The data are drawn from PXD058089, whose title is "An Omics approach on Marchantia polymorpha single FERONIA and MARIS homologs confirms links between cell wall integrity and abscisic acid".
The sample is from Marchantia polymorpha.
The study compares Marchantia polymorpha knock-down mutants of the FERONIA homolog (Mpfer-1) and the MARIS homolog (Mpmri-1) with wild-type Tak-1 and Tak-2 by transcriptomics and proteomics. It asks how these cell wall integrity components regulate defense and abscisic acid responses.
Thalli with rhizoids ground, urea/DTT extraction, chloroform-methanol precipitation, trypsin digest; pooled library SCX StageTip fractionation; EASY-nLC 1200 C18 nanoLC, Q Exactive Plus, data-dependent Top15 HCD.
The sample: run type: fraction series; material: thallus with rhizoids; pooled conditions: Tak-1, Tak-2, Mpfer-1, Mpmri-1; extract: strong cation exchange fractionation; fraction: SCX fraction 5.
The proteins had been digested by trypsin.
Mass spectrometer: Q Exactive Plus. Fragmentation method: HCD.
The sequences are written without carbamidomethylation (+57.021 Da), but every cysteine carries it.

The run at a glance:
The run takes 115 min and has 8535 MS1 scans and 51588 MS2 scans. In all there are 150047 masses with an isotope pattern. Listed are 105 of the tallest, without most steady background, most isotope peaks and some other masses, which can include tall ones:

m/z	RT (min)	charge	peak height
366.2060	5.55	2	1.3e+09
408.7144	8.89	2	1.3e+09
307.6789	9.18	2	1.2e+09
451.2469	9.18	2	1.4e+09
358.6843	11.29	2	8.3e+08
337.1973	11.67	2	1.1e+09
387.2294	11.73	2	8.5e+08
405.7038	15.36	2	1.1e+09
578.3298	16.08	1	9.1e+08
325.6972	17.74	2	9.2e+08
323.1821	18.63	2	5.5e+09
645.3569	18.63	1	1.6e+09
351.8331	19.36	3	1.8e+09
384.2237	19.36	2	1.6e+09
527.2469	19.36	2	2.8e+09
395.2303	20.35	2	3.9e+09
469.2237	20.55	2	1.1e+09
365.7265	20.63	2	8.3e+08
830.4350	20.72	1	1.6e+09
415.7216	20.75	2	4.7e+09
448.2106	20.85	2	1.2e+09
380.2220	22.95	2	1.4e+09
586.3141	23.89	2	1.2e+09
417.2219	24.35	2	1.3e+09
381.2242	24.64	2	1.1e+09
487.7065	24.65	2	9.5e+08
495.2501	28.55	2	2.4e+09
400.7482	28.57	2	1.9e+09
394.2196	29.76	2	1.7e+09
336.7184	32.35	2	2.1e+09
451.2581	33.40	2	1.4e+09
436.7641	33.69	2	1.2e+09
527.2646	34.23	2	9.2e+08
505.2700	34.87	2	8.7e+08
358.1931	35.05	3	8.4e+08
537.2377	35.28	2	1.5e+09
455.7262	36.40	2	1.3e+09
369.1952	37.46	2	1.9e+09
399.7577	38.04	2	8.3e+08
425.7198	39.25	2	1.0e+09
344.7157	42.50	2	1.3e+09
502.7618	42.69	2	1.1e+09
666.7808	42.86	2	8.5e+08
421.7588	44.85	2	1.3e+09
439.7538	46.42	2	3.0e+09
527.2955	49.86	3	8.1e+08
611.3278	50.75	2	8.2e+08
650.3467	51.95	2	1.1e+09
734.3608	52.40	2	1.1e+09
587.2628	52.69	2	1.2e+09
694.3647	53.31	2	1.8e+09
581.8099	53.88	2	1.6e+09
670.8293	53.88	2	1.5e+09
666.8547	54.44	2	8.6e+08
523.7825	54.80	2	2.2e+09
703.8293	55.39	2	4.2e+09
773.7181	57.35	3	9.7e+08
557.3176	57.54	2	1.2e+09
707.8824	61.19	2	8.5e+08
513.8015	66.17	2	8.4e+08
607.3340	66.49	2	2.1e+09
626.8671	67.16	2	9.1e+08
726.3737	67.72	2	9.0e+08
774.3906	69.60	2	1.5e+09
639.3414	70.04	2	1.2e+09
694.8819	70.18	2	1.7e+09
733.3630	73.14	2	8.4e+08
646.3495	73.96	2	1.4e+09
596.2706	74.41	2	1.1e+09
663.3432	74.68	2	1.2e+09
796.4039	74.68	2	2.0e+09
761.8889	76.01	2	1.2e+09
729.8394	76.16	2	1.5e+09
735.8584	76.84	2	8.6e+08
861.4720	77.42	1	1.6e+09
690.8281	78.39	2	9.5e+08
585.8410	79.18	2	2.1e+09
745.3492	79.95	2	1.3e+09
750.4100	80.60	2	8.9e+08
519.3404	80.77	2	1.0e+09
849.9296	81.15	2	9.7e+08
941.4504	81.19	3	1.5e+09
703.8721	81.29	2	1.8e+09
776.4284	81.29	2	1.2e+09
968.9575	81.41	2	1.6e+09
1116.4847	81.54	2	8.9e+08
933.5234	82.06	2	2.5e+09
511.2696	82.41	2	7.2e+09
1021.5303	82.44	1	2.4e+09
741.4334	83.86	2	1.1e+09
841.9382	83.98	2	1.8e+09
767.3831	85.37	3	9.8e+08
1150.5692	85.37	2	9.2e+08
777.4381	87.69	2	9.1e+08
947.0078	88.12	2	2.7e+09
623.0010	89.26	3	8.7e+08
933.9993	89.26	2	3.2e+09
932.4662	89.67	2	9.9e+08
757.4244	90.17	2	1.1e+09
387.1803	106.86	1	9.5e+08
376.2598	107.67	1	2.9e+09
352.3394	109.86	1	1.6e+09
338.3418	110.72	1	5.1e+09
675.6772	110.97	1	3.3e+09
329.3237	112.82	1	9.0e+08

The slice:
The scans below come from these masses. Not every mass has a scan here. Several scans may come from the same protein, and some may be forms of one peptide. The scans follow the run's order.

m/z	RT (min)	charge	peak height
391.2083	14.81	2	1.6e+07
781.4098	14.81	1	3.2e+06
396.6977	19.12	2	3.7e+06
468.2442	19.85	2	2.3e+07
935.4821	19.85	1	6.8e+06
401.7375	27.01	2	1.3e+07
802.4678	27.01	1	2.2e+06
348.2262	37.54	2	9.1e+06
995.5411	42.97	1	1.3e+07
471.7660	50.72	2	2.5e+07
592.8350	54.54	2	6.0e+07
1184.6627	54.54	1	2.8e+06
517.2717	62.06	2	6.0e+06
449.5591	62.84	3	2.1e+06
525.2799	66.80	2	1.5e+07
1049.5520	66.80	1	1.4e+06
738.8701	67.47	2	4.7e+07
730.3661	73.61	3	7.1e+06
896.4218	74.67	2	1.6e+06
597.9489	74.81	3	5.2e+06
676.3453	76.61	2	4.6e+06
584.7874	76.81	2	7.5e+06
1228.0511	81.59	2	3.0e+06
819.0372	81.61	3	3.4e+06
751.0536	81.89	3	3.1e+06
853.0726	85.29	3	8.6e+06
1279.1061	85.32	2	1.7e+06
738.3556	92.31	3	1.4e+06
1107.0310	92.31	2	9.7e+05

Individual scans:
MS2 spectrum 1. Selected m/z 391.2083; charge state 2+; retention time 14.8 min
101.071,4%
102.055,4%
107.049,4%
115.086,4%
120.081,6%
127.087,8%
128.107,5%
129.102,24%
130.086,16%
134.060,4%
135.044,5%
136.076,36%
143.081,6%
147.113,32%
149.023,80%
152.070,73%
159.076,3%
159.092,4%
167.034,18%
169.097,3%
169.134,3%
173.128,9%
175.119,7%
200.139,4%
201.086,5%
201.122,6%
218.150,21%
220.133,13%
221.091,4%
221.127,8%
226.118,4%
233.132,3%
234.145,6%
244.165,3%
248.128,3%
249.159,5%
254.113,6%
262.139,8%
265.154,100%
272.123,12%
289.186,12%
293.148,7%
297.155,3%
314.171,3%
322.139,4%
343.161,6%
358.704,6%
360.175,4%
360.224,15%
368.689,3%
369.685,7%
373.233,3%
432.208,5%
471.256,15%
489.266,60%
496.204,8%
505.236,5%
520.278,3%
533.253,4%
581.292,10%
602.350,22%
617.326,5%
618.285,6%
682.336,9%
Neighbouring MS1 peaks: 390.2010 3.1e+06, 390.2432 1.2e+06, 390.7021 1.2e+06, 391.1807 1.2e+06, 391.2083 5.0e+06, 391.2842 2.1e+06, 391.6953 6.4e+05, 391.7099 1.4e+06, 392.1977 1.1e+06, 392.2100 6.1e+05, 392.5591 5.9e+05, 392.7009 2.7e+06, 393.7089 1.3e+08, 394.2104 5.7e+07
Candidate: VTGYVDK
Posterior probability: 95%
Peak assignments: 129.102 y1-H2O; 130.086 y1-NH3; 136.076 imm. Y; 147.113 y1; 173.128 a2; 201.122 b2; 262.139 y2; 520.278 b5; 581.292 y5; 682.336 y6

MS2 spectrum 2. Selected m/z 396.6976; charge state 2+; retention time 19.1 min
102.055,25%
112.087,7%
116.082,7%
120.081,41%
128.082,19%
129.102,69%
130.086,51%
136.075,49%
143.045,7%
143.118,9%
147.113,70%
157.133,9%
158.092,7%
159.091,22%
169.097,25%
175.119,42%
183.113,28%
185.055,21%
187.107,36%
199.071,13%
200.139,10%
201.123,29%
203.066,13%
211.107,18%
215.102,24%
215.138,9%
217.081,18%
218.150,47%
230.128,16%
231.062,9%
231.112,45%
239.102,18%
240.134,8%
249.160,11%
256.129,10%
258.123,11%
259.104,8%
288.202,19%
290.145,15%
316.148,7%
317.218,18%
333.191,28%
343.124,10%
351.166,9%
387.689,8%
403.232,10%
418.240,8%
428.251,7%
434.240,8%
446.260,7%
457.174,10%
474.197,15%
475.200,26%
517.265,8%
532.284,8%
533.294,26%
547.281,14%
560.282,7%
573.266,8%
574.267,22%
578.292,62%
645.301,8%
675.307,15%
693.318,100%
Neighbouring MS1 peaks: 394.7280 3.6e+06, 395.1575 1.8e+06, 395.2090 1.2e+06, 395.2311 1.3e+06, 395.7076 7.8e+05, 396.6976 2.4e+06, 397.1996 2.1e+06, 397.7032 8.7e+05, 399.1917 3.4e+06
Candidate: VDGSTWK
Posterior probability: 99%
Peak assignments: 129.102 y1-H2O; 130.086 y1-NH3; 147.113 y1; 159.091 imm. W; 187.107 a2; 215.102 b2; 333.191 y2; 387.689 precursor-H2O 2+; 434.240 y3; 560.282 y5-H2O; 578.292 y5; 675.307 y6-H2O; 693.318 y6

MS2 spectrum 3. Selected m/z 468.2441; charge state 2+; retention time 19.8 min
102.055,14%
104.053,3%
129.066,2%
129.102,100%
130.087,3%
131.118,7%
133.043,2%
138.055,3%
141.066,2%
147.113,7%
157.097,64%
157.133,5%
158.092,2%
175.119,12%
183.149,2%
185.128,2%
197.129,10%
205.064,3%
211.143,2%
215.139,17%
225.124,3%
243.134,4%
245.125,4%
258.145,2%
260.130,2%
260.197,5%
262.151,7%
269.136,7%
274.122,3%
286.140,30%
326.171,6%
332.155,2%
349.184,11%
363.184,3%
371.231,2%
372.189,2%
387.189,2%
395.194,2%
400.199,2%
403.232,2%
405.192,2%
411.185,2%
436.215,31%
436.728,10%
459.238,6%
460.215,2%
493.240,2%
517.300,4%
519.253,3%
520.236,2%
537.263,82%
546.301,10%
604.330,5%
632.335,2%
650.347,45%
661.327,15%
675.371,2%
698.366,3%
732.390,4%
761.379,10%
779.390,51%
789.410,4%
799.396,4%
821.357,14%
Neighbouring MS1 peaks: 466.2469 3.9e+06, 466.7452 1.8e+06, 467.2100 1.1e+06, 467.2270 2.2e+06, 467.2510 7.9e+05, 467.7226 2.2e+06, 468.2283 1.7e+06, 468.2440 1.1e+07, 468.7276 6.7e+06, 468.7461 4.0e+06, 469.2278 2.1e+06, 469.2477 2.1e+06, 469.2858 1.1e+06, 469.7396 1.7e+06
Candidate: GVEITSSSR
Posterior probability: 99%
Peak assignments: 102.055 imm. E; 129.102 a2; 157.097 b2; 158.092 y1-NH3; 175.119 y1; 197.129 IT-H2O internal; 215.139 IT internal; 225.124 EI-H2O internal; 243.134 EI internal; 245.125 y2-NH3; 258.145 a3; 260.130 y5-H2O 2+; 262.151 y2; 269.136 y5 2+; 286.140 b3; 332.155 y3-NH3; 349.184 y3; 436.215 y4; 459.238 precursor-H2O 2+; 519.253 y5-H2O; 520.236 y5-NH3; 537.263 y5; 632.335 y6-H2O; 650.347 y6; 779.390 y7

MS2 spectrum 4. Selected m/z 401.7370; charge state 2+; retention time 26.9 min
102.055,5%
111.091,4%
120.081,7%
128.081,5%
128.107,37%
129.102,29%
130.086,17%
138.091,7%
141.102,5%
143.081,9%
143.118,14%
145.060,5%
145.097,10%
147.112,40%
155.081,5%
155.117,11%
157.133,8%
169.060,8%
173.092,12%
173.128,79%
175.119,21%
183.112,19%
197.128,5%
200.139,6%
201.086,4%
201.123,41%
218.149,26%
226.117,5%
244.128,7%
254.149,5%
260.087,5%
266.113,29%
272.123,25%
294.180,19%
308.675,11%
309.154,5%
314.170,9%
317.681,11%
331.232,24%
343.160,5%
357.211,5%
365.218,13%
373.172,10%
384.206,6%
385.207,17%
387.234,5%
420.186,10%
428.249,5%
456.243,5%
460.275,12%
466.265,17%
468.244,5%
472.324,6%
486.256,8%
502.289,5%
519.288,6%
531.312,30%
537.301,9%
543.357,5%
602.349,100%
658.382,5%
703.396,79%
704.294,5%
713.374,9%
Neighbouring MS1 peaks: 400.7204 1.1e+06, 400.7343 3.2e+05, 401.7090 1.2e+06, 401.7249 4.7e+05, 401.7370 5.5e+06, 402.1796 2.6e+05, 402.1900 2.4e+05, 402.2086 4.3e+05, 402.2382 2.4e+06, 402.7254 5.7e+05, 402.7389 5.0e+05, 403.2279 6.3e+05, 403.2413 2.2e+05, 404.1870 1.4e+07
Candidate: VTAAELAK
Posterior probability: 99%
Peak assignments: 102.055 imm. E; 129.102 y1-H2O; 130.086 y1-NH3; 143.081 AA internal; 145.097 TA-CO internal; 147.112 y1; 155.081 TA-H2O internal; 173.092 TA internal; 173.128 a2; 183.112 b2-H2O; 200.139 y2-H2O; 201.086 AE internal; 201.123 b2; 218.149 y2; 226.117 TAA-H2O internal; 244.128 TAA internal; 254.149 b3-H2O; 272.123 AAE internal; 314.170 AEL internal; 331.232 y3; 373.172 TAAE internal; 385.207 AAEL internal; 460.275 y4; 531.312 y5; 602.349 y6; 703.396 y7

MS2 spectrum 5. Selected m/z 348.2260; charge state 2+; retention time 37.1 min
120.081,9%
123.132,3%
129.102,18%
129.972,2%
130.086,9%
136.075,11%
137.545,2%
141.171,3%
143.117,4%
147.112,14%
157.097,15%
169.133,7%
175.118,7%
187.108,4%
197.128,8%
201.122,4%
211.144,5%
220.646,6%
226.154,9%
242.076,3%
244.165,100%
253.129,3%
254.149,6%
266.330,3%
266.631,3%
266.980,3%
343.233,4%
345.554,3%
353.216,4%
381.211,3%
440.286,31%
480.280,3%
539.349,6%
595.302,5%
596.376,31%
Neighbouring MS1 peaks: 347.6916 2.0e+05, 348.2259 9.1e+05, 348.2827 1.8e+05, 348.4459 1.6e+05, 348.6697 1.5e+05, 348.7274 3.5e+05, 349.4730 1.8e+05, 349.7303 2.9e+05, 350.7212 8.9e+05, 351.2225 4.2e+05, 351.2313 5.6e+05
Candidate: VGVPVPK
Posterior probability: 99%
Peak assignments: 129.102 a2; 130.086 y1-NH3; 147.112 y1; 157.097 b2; 169.133 VP-CO internal; 197.128 VP internal; 220.646 y4 2+; 226.154 y2-H2O; 244.165 y2; 254.149 GVP internal; 343.233 y3; 353.216 b4; 440.286 y4; 539.349 y5; 596.376 y6

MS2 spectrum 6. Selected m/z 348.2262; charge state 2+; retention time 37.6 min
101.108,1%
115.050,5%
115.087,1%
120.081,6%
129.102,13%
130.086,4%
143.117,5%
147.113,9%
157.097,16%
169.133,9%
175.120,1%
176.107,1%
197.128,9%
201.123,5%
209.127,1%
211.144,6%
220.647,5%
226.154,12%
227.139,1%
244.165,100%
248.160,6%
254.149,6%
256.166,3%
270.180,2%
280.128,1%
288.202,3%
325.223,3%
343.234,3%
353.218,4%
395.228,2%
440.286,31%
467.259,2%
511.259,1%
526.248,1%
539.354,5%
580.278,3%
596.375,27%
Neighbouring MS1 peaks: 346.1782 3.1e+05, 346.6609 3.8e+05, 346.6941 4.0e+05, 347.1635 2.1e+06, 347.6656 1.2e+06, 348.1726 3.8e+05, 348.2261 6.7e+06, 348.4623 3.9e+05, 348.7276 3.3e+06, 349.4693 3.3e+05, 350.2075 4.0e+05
Same precursor as scan 5. The peaks in common include scan 5's b4, y1, y2, y3, y4, y4 2+, y5 and y6.
Candidate: VGVPVPK
Posterior probability: 99%
Peak assignments: 101.108 imm. K; 129.102 a2; 130.086 y1-NH3; 147.113 y1; 157.097 b2; 169.133 VP-CO internal; 197.128 VP internal; 220.647 y4 2+; 226.154 y2-H2O; 227.139 y2-NH3; 244.165 y2; 254.149 GVP internal; 256.166 b3; 270.180 y5 2+; 325.223 y3-H2O; 343.234 y3; 353.218 b4; 440.286 y4; 539.354 y5; 596.375 y6

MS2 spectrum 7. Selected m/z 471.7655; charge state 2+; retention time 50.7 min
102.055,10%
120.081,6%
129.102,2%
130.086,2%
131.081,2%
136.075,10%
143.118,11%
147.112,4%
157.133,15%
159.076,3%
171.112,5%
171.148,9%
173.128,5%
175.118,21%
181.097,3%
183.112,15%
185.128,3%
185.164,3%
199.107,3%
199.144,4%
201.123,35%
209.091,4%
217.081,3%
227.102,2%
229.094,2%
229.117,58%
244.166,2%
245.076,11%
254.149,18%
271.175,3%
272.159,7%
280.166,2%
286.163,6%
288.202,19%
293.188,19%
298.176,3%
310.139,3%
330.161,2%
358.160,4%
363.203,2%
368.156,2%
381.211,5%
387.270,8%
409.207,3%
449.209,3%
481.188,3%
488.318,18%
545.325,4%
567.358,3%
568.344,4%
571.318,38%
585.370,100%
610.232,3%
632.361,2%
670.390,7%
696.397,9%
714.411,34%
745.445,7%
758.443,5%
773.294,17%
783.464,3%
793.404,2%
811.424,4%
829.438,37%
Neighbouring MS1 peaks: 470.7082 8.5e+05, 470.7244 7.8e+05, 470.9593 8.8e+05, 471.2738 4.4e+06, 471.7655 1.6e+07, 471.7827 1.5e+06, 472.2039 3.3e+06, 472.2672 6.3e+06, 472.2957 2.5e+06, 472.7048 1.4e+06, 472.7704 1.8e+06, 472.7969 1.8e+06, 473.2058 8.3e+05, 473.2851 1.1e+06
Candidate: LDEPTVLR
Posterior probability: 99%
Peak assignments: 102.055 imm. E; 171.112 PT-CO internal; 175.118 y1; 181.097 PT-H2O internal; 199.107 PT internal; 201.123 a2; 209.091 EP-H2O internal; 217.081 DE-CO internal; 227.102 EP internal; 229.117 b2; 245.076 DE internal; 271.175 y2-NH3; 280.166 PTV-H2O internal; 288.202 y2; 293.188 y5 2+; 298.176 PTV internal; 330.161 a3; 358.160 b3; 387.270 y3; 488.318 y4; 567.358 y5-H2O; 568.344 y5-NH3; 585.370 y5; 696.397 y6-H2O; 714.411 y6; 811.424 y7-H2O; 829.438 y7

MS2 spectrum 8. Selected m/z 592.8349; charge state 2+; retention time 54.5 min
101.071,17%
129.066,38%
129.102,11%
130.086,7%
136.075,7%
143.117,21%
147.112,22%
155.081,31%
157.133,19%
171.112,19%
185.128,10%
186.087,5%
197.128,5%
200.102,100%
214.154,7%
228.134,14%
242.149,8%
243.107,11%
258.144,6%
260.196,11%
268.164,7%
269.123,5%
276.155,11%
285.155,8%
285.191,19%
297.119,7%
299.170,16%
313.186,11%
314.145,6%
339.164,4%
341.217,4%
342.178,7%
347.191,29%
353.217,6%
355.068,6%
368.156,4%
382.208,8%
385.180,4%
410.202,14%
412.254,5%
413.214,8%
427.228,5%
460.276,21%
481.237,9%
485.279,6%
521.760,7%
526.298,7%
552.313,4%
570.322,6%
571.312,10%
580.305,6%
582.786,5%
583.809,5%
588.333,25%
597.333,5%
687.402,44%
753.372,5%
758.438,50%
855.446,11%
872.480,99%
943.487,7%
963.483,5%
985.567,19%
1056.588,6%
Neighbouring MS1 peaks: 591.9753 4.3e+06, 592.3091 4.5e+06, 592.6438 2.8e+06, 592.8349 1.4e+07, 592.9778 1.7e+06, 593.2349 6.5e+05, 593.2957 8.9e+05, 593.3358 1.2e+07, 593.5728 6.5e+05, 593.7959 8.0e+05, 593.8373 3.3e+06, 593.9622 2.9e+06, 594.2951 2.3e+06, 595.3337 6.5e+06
Candidate: GAALNAVQIAEK
Posterior probability: 99%
Peak assignments: 101.071 a2; 129.066 b2; 129.102 y1-H2O; 130.086 y1-NH3; 143.117 AV-CO internal; 147.112 y1; 157.133 AL-CO internal; 171.112 AV internal; 185.128 AL internal; 186.087 NA internal; 200.102 b3; 214.154 QI-CO internal; 228.134 LN internal; 242.149 QI internal; 258.144 y2-H2O; 276.155 y2; 285.155 NAV internal; 285.191 a4; 299.170 ALN internal; 313.186 b4; 341.217 VQI internal; 347.191 y3; 410.202 b5-NH3; 412.254 AVQI internal; 413.214 NAVQ internal; 427.228 b5; 460.276 y4; 481.237 b6-NH3; 570.322 y5-H2O; 571.312 y5-NH3; 580.305 b7-NH3; 588.333 y5; 597.333 b7; 687.402 y6; 758.438 y7; 855.446 y8-NH3; 872.480 y8; 985.567 y9

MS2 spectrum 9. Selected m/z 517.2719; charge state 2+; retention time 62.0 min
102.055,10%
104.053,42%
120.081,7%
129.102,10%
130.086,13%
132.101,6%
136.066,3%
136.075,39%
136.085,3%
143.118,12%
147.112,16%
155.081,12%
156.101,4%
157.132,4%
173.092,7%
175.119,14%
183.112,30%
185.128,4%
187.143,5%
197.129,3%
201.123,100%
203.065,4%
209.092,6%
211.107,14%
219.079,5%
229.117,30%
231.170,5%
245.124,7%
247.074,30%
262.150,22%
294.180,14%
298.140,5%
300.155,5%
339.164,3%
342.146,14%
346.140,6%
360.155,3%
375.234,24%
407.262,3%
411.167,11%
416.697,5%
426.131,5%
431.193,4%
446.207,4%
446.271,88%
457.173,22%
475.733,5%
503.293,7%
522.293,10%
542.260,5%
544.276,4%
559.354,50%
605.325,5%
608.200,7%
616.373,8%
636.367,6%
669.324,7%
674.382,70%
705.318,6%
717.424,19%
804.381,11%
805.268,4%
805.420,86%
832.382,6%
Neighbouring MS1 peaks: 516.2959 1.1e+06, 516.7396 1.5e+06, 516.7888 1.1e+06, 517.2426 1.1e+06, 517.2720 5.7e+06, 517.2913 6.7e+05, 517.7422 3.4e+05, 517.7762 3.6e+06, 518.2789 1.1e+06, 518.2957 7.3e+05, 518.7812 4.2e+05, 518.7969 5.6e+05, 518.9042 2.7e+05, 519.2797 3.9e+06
Candidate: EVMDIAISR
Posterior probability: 99%
Peak assignments: 102.055 a1; 104.053 imm. M; 157.132 IA-CO internal; 175.119 y1; 185.128 IA internal; 201.123 a2; 211.107 b2-H2O; 219.079 MD-CO internal; 229.117 b2; 245.124 y2-NH3; 247.074 MD internal; 262.150 y2; 300.155 DIA internal; 342.146 b3-H2O; 346.140 VMD internal; 360.155 b3; 375.234 y3; 431.193 MDIA internal; 446.271 y4; 457.173 b4-H2O; 559.354 y5; 674.382 y6; 805.420 y7

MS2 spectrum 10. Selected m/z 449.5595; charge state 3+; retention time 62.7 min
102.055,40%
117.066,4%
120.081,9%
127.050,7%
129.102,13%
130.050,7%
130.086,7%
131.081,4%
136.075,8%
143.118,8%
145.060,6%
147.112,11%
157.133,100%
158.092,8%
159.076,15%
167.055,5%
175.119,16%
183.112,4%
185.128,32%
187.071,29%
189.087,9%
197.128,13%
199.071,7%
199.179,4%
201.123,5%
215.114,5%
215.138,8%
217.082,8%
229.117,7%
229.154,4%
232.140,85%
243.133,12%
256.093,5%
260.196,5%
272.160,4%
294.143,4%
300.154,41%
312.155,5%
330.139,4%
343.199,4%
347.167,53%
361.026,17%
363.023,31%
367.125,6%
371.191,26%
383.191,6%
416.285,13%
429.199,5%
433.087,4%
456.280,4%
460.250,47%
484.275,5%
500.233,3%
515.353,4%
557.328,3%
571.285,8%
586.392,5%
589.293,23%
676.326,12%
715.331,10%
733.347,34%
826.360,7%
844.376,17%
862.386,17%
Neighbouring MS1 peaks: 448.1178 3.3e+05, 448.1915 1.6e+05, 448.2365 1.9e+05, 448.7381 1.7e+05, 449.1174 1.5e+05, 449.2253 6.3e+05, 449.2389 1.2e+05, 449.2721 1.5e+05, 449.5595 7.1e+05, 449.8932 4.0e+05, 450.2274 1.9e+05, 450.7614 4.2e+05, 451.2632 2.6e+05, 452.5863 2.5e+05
Candidate: AIDALEGSELDGR selected as M+1
Posterior probability: 99%
Peak assignments: 102.055 imm. E; 117.066 GS-CO internal; 127.050 GS-H2O internal; 145.060 GS internal; 157.133 a2; 158.092 y1-NH3; 159.076 DA-CO internal; 175.119 y1; 185.128 b2; 187.071 DA internal; 189.087 SE-CO internal; 199.071 SE-H2O internal; 201.123 ID-CO internal; 215.114 y2-NH3; 215.138 LE-CO internal; 217.082 SE internal; 229.117 ID internal; 232.140 y2; 243.133 LE internal; 272.160 a3; 300.154 b3; 330.139 y3-NH3; 343.199 a4; 347.167 y3; 371.191 b4; 429.199 DALE internal; 456.280 a5; 460.250 y4; 484.275 b5; 571.285 y5-H2O; 589.293 y5; 676.326 y6; 715.331 y7-H2O; 733.347 y7; 844.376 y8-H2O; 862.386 y8

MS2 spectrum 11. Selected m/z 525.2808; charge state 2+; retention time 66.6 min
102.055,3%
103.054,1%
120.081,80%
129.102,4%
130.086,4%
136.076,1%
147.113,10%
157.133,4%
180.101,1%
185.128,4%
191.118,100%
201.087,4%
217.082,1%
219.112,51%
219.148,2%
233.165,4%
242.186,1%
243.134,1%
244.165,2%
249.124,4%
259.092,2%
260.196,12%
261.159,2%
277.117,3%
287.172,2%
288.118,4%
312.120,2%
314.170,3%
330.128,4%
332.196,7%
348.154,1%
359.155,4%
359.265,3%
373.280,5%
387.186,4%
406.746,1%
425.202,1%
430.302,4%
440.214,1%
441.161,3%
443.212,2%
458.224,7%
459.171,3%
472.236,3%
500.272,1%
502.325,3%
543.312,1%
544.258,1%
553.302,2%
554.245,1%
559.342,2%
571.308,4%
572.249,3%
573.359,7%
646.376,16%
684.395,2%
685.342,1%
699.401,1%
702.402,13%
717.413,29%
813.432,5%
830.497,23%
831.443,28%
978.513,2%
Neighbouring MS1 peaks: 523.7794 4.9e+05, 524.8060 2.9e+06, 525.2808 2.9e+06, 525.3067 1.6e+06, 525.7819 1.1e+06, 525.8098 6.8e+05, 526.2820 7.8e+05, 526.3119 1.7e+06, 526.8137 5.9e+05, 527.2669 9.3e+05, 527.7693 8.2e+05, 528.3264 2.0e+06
Candidate: AFEEAELLK
Posterior probability: 99%
Peak assignments: 102.055 imm. E; 120.081 imm. F; 129.102 y1-H2O; 130.086 y1-NH3; 147.113 y1; 191.118 a2; 201.087 EA internal; 219.112 b2; 242.186 y2-H2O; 243.134 EL internal; 249.124 FE-CO internal; 259.092 EE internal; 260.196 y2; 277.117 FE internal; 312.120 EEA-H2O internal; 314.170 AEL internal; 330.128 EEA internal; 348.154 b3; 373.280 y3; 443.212 EAEL internal; 459.171 EEAE internal; 502.325 y4; 573.359 y5; 684.395 y6-H2O; 702.402 y6; 813.432 y7-H2O; 831.443 y7; 978.513 y8

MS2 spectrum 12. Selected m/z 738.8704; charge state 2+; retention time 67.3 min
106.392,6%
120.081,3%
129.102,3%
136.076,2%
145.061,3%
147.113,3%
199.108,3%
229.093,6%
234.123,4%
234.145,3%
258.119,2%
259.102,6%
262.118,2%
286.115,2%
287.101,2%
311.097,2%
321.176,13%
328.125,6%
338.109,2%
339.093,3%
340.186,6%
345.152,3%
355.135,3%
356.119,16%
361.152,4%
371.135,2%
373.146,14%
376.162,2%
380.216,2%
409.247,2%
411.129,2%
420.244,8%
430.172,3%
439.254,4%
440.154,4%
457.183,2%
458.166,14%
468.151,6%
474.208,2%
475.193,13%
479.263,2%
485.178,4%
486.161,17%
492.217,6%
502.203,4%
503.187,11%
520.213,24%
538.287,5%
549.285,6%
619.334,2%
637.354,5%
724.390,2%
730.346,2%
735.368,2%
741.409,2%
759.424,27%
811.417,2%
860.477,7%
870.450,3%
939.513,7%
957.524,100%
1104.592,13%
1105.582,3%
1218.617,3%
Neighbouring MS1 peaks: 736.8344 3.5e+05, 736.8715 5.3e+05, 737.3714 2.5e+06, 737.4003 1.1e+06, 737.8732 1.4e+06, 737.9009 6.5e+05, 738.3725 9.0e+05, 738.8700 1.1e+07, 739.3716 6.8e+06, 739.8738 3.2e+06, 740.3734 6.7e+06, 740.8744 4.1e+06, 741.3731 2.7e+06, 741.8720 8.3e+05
Candidate: SGNNFPTPLEVSSK
Posterior probability: 99%
Peak assignments: 120.081 imm. F; 129.102 y1-H2O; 145.061 b2; 147.113 y1; 199.108 PT internal; 229.093 NN internal; 234.123 NF-CO internal; 234.145 y2; 259.102 b3; 262.118 NF internal; 286.115 GNN internal; 321.176 y3; 340.186 PLE internal; 345.152 a4; 355.135 b4-H2O; 356.119 b4-NH3; 373.146 b4; 376.162 NNF internal; 380.216 y7 2+; 409.247 PTPL internal; 420.244 y4; 439.254 PLEV internal; 479.263 y9 2+; 492.217 a5; 502.203 b5-H2O; 503.187 b5-NH3; 520.213 b5; 538.287 PTPLE internal; 549.285 y5; 637.354 PTPLEV internal; 730.346 precursor-NH3 2+; 741.409 y7-H2O; 759.424 y7; 860.477 y8; 939.513 y9-H2O; 957.524 y9; 1104.592 y10

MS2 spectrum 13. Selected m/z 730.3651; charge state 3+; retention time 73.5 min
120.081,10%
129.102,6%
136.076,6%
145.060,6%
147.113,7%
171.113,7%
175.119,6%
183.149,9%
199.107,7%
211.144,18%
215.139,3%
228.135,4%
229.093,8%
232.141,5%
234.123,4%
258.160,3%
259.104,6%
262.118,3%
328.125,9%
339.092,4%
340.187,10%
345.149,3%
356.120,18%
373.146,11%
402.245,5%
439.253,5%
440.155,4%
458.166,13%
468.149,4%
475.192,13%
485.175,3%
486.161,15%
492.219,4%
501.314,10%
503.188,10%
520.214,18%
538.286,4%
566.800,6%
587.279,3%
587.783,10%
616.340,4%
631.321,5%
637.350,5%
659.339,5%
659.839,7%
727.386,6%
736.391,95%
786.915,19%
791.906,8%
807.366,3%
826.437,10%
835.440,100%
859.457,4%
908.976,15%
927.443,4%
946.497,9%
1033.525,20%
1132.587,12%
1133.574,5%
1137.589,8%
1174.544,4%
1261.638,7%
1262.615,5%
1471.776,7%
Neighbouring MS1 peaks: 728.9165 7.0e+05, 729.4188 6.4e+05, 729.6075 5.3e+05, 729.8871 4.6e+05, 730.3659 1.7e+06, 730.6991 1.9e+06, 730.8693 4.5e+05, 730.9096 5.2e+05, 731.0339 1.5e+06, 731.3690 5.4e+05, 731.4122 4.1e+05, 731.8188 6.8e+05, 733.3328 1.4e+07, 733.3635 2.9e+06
Against scan 12, this peptide measures about 712.35 Da heavier. The peaks in common include that scan's b2, b3, b4 and b5. Shifted by that mass: scan 12's y1 to 859.457 (y8 here), y2 to 946.497 (y9 here), y3 to 1033.525 (y10 here), y4 to 1132.587 (y11 here), y5 to 1261.638 (y12 here).
Candidate: SGNNFPTPLEVSSKDDVAVGR
Posterior probability: 99%
Peak assignments: 120.081 imm. F; 145.060 b2; 171.113 VA internal; 175.119 y1; 183.149 PL-CO internal; 199.107 PT internal; 211.144 PL internal; 228.135 AVG internal; 229.093 NN internal; 232.141 y2; 234.123 NF-CO internal; 259.104 b3; 262.118 NF internal; 340.187 PLE internal; 345.149 a4; 356.120 b4-NH3; 373.146 b4; 402.245 y4; 439.253 PLEV internal; 492.219 a5; 501.314 y5; 503.188 b5-NH3; 520.214 b5; 538.286 PTPLE internal; 566.800 y11 2+; 616.340 y6; 631.321 y12 2+; 637.350 PTPLEV internal; 727.386 y14-H2O 2+; 736.391 y14 2+; 786.915 y15 2+; 826.437 y16-H2O 2+; 835.440 y16 2+; 859.457 y8; 908.976 y17 2+; 946.497 y9; 1033.525 y10; 1132.587 y11; 1261.638 y12; 1471.776 y14

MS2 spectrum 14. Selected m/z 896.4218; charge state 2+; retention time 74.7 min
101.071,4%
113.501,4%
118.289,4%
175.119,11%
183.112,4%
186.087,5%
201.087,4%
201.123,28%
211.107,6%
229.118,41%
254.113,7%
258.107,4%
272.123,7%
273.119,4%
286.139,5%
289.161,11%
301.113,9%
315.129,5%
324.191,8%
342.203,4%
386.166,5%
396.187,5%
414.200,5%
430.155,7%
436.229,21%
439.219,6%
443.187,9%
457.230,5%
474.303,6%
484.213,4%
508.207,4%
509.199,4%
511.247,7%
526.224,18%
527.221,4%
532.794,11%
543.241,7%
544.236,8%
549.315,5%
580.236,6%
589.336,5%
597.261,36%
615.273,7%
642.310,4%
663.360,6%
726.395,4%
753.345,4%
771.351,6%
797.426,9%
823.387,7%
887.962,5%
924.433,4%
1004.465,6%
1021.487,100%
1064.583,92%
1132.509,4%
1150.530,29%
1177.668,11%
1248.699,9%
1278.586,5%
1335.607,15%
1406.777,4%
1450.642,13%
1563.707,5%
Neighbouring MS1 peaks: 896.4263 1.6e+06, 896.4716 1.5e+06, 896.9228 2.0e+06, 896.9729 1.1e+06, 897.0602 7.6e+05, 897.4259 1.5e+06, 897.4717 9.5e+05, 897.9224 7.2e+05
Candidate: EVLDGQEPTCNIFNR
Posterior probability: 99%
Peak assignments: 101.071 imm. Q; 175.119 y1; 186.087 GQ internal; 201.123 a2; 211.107 b2-H2O; 229.118 b2; 258.107 QE internal; 286.139 LDG internal; 289.161 y2; 301.113 DGQ internal; 315.129 GQE internal; 324.191 b3-H2O; 342.203 b3; 414.200 LDGQ internal; 430.155 DGQE internal; 436.229 y3; 439.219 b4-H2O; 457.230 b4; 511.247 y8 2+; 549.315 y4; 642.310 b6; 663.360 y5; 753.345 b7-H2O; 771.351 b7; 823.387 y6; 924.433 y7; 1004.465 y8-NH3; 1021.487 y8; 1132.509 y9-H2O; 1150.530 y9; 1278.586 y10; 1335.607 y11; 1450.642 y12; 1563.707 y13

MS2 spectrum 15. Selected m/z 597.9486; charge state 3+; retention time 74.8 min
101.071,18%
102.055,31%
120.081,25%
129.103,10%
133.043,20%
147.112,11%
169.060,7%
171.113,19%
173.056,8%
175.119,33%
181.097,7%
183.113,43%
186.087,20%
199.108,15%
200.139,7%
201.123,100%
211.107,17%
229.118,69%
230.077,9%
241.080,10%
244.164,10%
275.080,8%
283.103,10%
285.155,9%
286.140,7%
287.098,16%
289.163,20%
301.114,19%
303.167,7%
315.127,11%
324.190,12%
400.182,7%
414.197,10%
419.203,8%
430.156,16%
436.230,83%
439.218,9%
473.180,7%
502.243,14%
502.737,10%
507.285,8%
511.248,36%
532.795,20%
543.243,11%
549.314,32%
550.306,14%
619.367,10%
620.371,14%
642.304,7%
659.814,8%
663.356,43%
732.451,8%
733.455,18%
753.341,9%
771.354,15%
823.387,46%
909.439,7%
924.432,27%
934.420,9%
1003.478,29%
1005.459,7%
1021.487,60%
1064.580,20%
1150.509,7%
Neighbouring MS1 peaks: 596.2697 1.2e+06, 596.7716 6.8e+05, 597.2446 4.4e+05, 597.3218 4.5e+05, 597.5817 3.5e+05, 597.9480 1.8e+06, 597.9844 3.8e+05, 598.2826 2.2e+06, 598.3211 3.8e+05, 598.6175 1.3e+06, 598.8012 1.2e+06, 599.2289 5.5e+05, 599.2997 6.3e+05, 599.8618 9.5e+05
Same neutral mass as scan 14, in a different charge state and at about the same time. Recurring here: scan 14's y2, y3, y4, y5, y6, y7, y8 and y8 2+.
Candidate: EVLDGQEPTCNIFNR
Posterior probability: 99%
Peak assignments: 101.071 imm. Q; 102.055 a1; 120.081 imm. F; 133.043 imm. C(cam); 171.113 PT-CO internal; 173.056 DG internal; 175.119 y1; 181.097 PT-H2O internal; 186.087 GQ internal; 199.108 PT internal; 201.123 a2; 211.107 b2-H2O; 229.118 b2; 275.080 CN internal; 286.140 LDG internal; 289.163 y2; 301.114 DGQ internal; 324.190 b3-H2O; 414.197 LDGQ internal; 419.203 y3-NH3; 430.156 DGQE internal; 436.230 y3; 439.218 b4-H2O; 473.180 PTCN internal; 502.243 y8-H2O 2+; 502.737 y8-NH3 2+; 511.248 y8 2+; 549.314 y4; 642.304 b6; 663.356 y5; 753.341 b7-H2O; 771.354 b7; 823.387 y6; 924.432 y7; 1003.478 y8-H2O; 1021.487 y8

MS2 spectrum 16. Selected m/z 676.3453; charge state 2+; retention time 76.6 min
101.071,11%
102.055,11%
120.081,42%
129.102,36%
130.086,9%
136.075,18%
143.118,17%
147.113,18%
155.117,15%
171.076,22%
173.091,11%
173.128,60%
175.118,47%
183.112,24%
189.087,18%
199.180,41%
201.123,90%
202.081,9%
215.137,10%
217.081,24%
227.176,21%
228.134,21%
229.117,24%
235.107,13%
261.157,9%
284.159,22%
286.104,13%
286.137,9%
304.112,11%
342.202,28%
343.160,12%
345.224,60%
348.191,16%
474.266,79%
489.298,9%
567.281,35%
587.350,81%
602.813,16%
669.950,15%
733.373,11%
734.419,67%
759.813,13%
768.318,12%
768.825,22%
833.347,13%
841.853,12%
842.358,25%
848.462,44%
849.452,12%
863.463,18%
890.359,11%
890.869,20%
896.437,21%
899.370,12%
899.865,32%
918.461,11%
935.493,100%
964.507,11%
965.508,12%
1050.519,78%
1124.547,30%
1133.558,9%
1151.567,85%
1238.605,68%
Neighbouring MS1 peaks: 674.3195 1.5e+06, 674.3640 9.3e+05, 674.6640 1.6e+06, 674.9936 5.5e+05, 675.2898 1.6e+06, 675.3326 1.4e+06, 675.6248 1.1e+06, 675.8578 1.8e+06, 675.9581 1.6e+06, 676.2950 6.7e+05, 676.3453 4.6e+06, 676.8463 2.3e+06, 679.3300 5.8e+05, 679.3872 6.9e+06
Candidate: LSTDSNFIEGLR
Posterior probability: 99%
Peak assignments: 102.055 imm. E; 120.081 imm. F; 171.076 ST-H2O internal; 173.128 a2; 175.118 y1; 183.112 b2-H2O; 189.087 ST internal; 201.123 b2; 202.081 SN internal; 217.081 TD internal; 284.159 b3-H2O; 286.104 STD-H2O internal; 304.112 STD internal; 345.224 y3; 474.266 y4; 567.281 y10-H2O 2+; 587.350 y5; 734.419 y6; 848.462 y7; 918.461 y8-NH3; 935.493 y8; 1050.519 y9; 1133.558 y10-H2O; 1151.567 y10; 1238.605 y11
Likely interfering peptide: ILDIYEDQLTK/2 at m/z 675.86, with 147.113 y1; 227.176 b2; 342.202 b3; 733.373 y6; 896.437 y7; 1124.547 y9

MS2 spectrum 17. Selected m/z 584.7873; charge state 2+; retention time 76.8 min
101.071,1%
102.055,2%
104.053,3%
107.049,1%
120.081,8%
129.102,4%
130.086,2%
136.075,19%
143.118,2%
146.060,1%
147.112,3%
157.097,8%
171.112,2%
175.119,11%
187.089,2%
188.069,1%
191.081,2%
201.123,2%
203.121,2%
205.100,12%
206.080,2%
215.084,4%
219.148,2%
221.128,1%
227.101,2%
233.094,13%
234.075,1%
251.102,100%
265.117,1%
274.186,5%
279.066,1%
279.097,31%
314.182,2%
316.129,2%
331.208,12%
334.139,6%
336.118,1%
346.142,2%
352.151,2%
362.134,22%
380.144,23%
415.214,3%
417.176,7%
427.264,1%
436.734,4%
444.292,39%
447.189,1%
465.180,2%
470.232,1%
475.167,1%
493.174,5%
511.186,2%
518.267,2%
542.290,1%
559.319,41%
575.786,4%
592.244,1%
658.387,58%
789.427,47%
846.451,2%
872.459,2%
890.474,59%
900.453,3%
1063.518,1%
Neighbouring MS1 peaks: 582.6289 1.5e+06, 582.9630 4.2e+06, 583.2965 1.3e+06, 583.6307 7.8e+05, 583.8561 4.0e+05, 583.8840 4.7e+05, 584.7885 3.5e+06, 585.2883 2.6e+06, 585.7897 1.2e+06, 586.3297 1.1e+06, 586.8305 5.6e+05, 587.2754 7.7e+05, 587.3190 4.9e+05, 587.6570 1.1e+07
Candidate: DYTMVDLGVR
Posterior probability: 99%
Peak assignments: 104.053 imm. M; 129.102 GV-CO internal; 136.075 imm. Y; 143.118 LG-CO internal; 157.097 GV internal; 171.112 LG internal; 175.119 y1; 205.100 TM-CO internal; 215.084 TM-H2O internal; 233.094 TM internal; 251.102 a2; 265.117 YT internal; 274.186 y2; 279.097 b2; 314.182 y3-NH3; 331.208 y3; 346.142 MVD internal; 352.151 a3; 362.134 b3-H2O; 380.144 b3; 427.264 y4-NH3; 436.734 y8-H2O 2+; 444.292 y4; 447.189 TMVD internal; 493.174 b4-H2O; 511.186 b4; 518.267 y9-H2O 2+; 542.290 y5-NH3; 559.319 y5; 575.786 precursor-H2O 2+; 592.244 b5-H2O; 658.387 y6; 789.427 y7; 872.459 y8-H2O; 890.474 y8

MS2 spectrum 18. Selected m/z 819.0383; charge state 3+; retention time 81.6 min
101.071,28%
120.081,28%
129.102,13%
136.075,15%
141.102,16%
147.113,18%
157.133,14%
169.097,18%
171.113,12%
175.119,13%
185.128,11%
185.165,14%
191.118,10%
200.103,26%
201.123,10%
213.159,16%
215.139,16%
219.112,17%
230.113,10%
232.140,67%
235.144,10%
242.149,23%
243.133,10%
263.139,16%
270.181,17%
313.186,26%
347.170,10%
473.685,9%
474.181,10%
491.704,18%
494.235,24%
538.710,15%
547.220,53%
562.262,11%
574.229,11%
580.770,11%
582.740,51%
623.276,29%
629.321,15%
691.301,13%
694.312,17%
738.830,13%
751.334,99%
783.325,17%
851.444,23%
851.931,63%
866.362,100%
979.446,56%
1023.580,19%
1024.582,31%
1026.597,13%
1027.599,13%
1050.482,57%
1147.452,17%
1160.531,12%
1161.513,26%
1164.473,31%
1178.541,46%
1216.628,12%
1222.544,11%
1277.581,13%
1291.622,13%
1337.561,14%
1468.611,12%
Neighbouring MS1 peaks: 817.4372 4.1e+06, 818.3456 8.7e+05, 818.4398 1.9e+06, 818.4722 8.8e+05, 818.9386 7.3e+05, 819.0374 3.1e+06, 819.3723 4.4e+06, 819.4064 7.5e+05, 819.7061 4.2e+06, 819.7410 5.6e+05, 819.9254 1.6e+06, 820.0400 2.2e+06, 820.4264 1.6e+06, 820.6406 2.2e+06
Candidate: FATQNECNQAIQALDGAEFDGR
Posterior probability: 99%
Peak assignments: 101.071 imm. Q; 120.081 imm. F; 157.133 AI-CO internal; 175.119 y1; 185.128 AI internal; 191.118 a2; 200.103 QA internal; 219.112 b2; 230.113 TQ internal; 232.140 y2; 242.149 IQ internal; 313.186 QAI internal; 347.170 y3; 494.235 y4; 562.262 b5; 580.770 y11-H2O 2+; 623.276 y5; 691.301 b6; 694.312 y6; 751.334 y7; 866.362 y8; 979.446 y9; 1050.482 y10; 1147.452 b10-NH3; 1160.531 y11-H2O; 1161.513 y11-NH3; 1164.473 b10; 1178.541 y11; 1291.622 y12

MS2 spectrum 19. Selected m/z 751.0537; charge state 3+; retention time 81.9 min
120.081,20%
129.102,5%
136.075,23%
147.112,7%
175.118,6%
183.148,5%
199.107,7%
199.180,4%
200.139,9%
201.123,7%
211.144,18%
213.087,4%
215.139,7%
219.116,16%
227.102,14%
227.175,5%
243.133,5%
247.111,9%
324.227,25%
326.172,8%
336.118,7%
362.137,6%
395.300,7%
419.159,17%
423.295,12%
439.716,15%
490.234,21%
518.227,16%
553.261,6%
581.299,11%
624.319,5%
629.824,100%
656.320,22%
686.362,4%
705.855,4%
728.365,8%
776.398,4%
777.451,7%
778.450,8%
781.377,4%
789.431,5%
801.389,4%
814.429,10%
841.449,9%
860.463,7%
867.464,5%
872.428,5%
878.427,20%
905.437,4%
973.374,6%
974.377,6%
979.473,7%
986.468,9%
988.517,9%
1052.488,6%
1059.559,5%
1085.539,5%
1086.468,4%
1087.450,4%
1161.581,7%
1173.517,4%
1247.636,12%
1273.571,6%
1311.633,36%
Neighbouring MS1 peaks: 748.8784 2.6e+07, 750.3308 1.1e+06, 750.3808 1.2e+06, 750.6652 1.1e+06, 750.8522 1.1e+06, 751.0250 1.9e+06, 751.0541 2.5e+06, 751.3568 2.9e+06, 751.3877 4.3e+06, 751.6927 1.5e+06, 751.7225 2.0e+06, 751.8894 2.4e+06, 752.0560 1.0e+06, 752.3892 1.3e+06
Candidate: M(+15.99)VDGVPLIVPEVNADAM(+15.99)AHIK
Posterior probability: 99%
Peak assignments: 129.102 y1-H2O; 147.112 y1; 219.116 a2; 247.111 b2; 324.227 PLI internal; 326.172 VPE internal; 362.137 b3; 419.159 b4; 423.295 VPLI internal; 490.234 a5; 518.227 b5; 624.319 y12-CH4SO 2+; 656.320 y12 2+; 686.362 y6; 705.855 y13 2+; 728.365 b7; 777.451 b8-CH4SO; 801.389 y7; 841.449 b8; 867.464 y16 2+; 872.428 y8; 986.468 y9; 1085.539 y10; 1247.636 y12-CH4SO; 1311.633 y12

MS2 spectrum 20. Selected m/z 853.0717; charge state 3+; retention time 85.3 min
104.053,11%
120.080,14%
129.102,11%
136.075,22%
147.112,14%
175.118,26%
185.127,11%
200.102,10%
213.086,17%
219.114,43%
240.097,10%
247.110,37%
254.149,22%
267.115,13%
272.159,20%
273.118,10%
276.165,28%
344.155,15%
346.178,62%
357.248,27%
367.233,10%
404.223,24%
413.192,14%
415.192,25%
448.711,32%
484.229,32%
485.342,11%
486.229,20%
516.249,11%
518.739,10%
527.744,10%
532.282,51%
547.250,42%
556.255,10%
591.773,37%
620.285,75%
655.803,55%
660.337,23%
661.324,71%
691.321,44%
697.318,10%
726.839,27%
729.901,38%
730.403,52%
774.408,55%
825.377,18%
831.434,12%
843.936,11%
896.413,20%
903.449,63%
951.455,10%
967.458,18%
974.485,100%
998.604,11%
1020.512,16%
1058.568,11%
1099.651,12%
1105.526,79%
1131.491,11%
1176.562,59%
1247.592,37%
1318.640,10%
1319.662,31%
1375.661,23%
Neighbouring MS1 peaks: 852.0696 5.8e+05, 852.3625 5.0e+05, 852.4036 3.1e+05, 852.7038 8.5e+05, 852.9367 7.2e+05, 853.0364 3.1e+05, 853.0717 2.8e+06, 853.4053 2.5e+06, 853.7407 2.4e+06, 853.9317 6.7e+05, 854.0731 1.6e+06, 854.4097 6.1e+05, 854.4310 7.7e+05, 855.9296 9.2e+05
Candidate: M(+15.99)VVSTYQAASGAGAAAMAELEQQTR
Posterior probability: 99%
Peak assignments: 104.053 imm. M; 136.075 imm. Y; 175.118 y1; 200.102 QA internal; 219.114 a2; 247.110 b2; 273.118 SGAG internal; 276.165 y2; 346.178 b3; 404.223 y3; 516.249 b5-H2O; 532.282 y4; 661.324 y5; 697.318 b6; 774.408 y6; 825.377 b7; 896.413 b8; 903.449 y7; 967.458 b9; 974.485 y8; 1105.526 y9; 1176.562 y10; 1247.592 y11; 1318.640 y12; 1375.661 y13

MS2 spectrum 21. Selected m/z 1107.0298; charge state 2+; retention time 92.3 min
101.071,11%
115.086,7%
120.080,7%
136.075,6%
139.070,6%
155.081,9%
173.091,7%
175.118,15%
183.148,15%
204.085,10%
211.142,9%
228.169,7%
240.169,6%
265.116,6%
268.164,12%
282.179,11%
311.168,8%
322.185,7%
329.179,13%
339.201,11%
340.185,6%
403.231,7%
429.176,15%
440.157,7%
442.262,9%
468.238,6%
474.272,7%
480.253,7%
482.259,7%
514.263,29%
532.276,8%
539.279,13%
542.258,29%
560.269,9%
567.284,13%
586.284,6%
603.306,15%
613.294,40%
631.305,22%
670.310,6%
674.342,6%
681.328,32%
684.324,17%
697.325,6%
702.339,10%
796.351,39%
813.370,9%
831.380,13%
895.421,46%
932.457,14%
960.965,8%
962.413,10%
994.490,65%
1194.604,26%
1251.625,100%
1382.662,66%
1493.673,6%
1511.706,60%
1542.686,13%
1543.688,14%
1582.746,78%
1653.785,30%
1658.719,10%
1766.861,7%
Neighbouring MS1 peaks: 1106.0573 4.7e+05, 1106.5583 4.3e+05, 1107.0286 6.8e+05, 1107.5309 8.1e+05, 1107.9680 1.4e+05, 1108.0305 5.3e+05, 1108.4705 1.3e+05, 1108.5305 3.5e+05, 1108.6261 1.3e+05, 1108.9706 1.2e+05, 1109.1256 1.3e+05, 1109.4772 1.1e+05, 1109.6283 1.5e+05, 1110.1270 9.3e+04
Candidate: EYGPLAAEMGSIVVDNSSAFR
Posterior probability: 99%
Peak assignments: 120.080 imm. F; 136.075 imm. Y; 155.081 GP internal; 175.118 y1; 183.148 PL-CO internal; 211.142 PL internal; 265.116 a2; 268.164 GPL internal; 282.179 PLA internal; 322.185 y2; 339.201 GPLA internal; 429.176 b4-H2O; 480.253 y4; 482.259 PLAAE internal; 532.276 a5; 542.258 b5-H2O; 560.269 b5; 567.284 y5; 603.306 a6; 613.294 b6-H2O; 631.305 b6; 674.342 a7; 681.328 y6; 684.324 b7-H2O; 702.339 b7; 796.351 y7; 813.370 b8-H2O; 831.380 b8; 895.421 y8; 932.457 y18 2+; 960.965 y19 2+; 962.413 b9; 994.490 y9; 1194.604 y11; 1251.625 y12; 1382.662 y13; 1511.706 y14; 1582.746 y15; 1653.785 y16; 1766.861 y17

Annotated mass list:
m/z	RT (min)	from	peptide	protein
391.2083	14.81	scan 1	VTGYVDK	cysteine--tRNA ligase (A0A176W2Y4)
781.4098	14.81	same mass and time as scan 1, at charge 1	VTGYVDK	cysteine--tRNA ligase (A0A176W2Y4)
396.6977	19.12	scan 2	VDGSTWK	cysteine--tRNA ligase (A0A176W2Y4)
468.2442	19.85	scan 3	GVEITSSSR	cysteine--tRNA ligase (A0A176W2Y4)
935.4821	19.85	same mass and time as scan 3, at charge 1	GVEITSSSR	cysteine--tRNA ligase (A0A176W2Y4)
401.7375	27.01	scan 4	VTAAELAK	Thioredoxin domain-containing protein (A0A176WBD0)
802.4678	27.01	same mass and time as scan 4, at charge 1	VTAAELAK	Thioredoxin domain-containing protein (A0A176WBD0)
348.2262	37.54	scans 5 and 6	VGVPVPK	Thioredoxin domain-containing protein (A0A176WBD0)
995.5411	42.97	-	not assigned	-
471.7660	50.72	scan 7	LDEPTVLR	cysteine--tRNA ligase (A0A176W2Y4)
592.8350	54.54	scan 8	GAALNAVQIAEK	aspartate-semialdehyde dehydrogenase (A0A176VTS1)
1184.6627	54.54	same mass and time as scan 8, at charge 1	GAALNAVQIAEK	aspartate-semialdehyde dehydrogenase (A0A176VTS1)
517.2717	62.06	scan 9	EVMDIAISR	cysteine--tRNA ligase (A0A176W2Y4)
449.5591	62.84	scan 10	AIDALEGSELDGR selected as M+1	RRM domain-containing protein (A0AAF6B4H0)
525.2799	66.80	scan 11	AFEEAELLK	Thioredoxin domain-containing protein (A0A176WBD0)
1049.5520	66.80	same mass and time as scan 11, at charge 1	AFEEAELLK	Thioredoxin domain-containing protein (A0A176WBD0)
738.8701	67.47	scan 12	SGNNFPTPLEVSSK	aspartate-semialdehyde dehydrogenase (A0A176VTS1)
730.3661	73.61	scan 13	SGNNFPTPLEVSSKDDVAVGR	aspartate-semialdehyde dehydrogenase (A0A176VTS1)
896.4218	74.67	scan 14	EVLDGQEPTCNIFNR	aspartate-semialdehyde dehydrogenase (A0A176VTS1)
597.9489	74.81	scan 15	EVLDGQEPTCNIFNR	aspartate-semialdehyde dehydrogenase (A0A176VTS1)
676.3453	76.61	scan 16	LSTDSNFIEGLR	cysteine--tRNA ligase (A0A176W2Y4)
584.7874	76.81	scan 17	DYTMVDLGVR	cysteine--tRNA ligase (A0A176W2Y4)
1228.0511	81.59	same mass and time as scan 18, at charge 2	FATQNECNQAIQALDGAEFDGR	RRM domain-containing protein (A0AAF6B4H0)
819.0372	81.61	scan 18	FATQNECNQAIQALDGAEFDGR	RRM domain-containing protein (A0AAF6B4H0)
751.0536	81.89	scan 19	M(+15.99)VDGVPLIVPEVNADAM(+15.99)AHIK	aspartate-semialdehyde dehydrogenase (A0A176VTS1)
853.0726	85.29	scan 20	M(+15.99)VVSTYQAASGAGAAAMAELEQQTR	aspartate-semialdehyde dehydrogenase (A0A176VTS1)
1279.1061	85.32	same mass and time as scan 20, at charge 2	M(+15.99)VVSTYQAASGAGAAAMAELEQQTR	aspartate-semialdehyde dehydrogenase (A0A176VTS1)
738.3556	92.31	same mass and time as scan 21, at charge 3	EYGPLAAEMGSIVVDNSSAFR	aspartate-semialdehyde dehydrogenase (A0A176VTS1)
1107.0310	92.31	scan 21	EYGPLAAEMGSIVVDNSSAFR	aspartate-semialdehyde dehydrogenase (A0A176VTS1)

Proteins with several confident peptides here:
- Scans 1, 2, 3, 7, 9, 16 and 17: 7 peptides of cysteine--tRNA ligase (AXG93_2015s1170, A0A176W2Y4). These scans cover residues 398-404, 598-606, 770-779, 784-798, 863-871 and 892-903 of its 919 residues.
- Scans 4, 5, 6 and 11: 3 peptides of Thioredoxin domain-containing protein (AXG93_509s1450, A0A176WBD0). These scans cover residues 94-108 and 207-215 of its 585 residues.
- Scans 8, 12, 13, 14, 15, 19, 20 and 21: 7 peptides of aspartate-semialdehyde dehydrogenase (AXG93_369s1070, A0A176VTS1). These scans cover residues 237-278, 313-352, 439-459 and 484-495 of its 497 residues.
- Scans 10 and 18: 2 peptides of RRM domain-containing protein (Mp_3g24820, A0AAF6B4H0). These scans cover residues 142-154 and 245-266 of its 285 residues.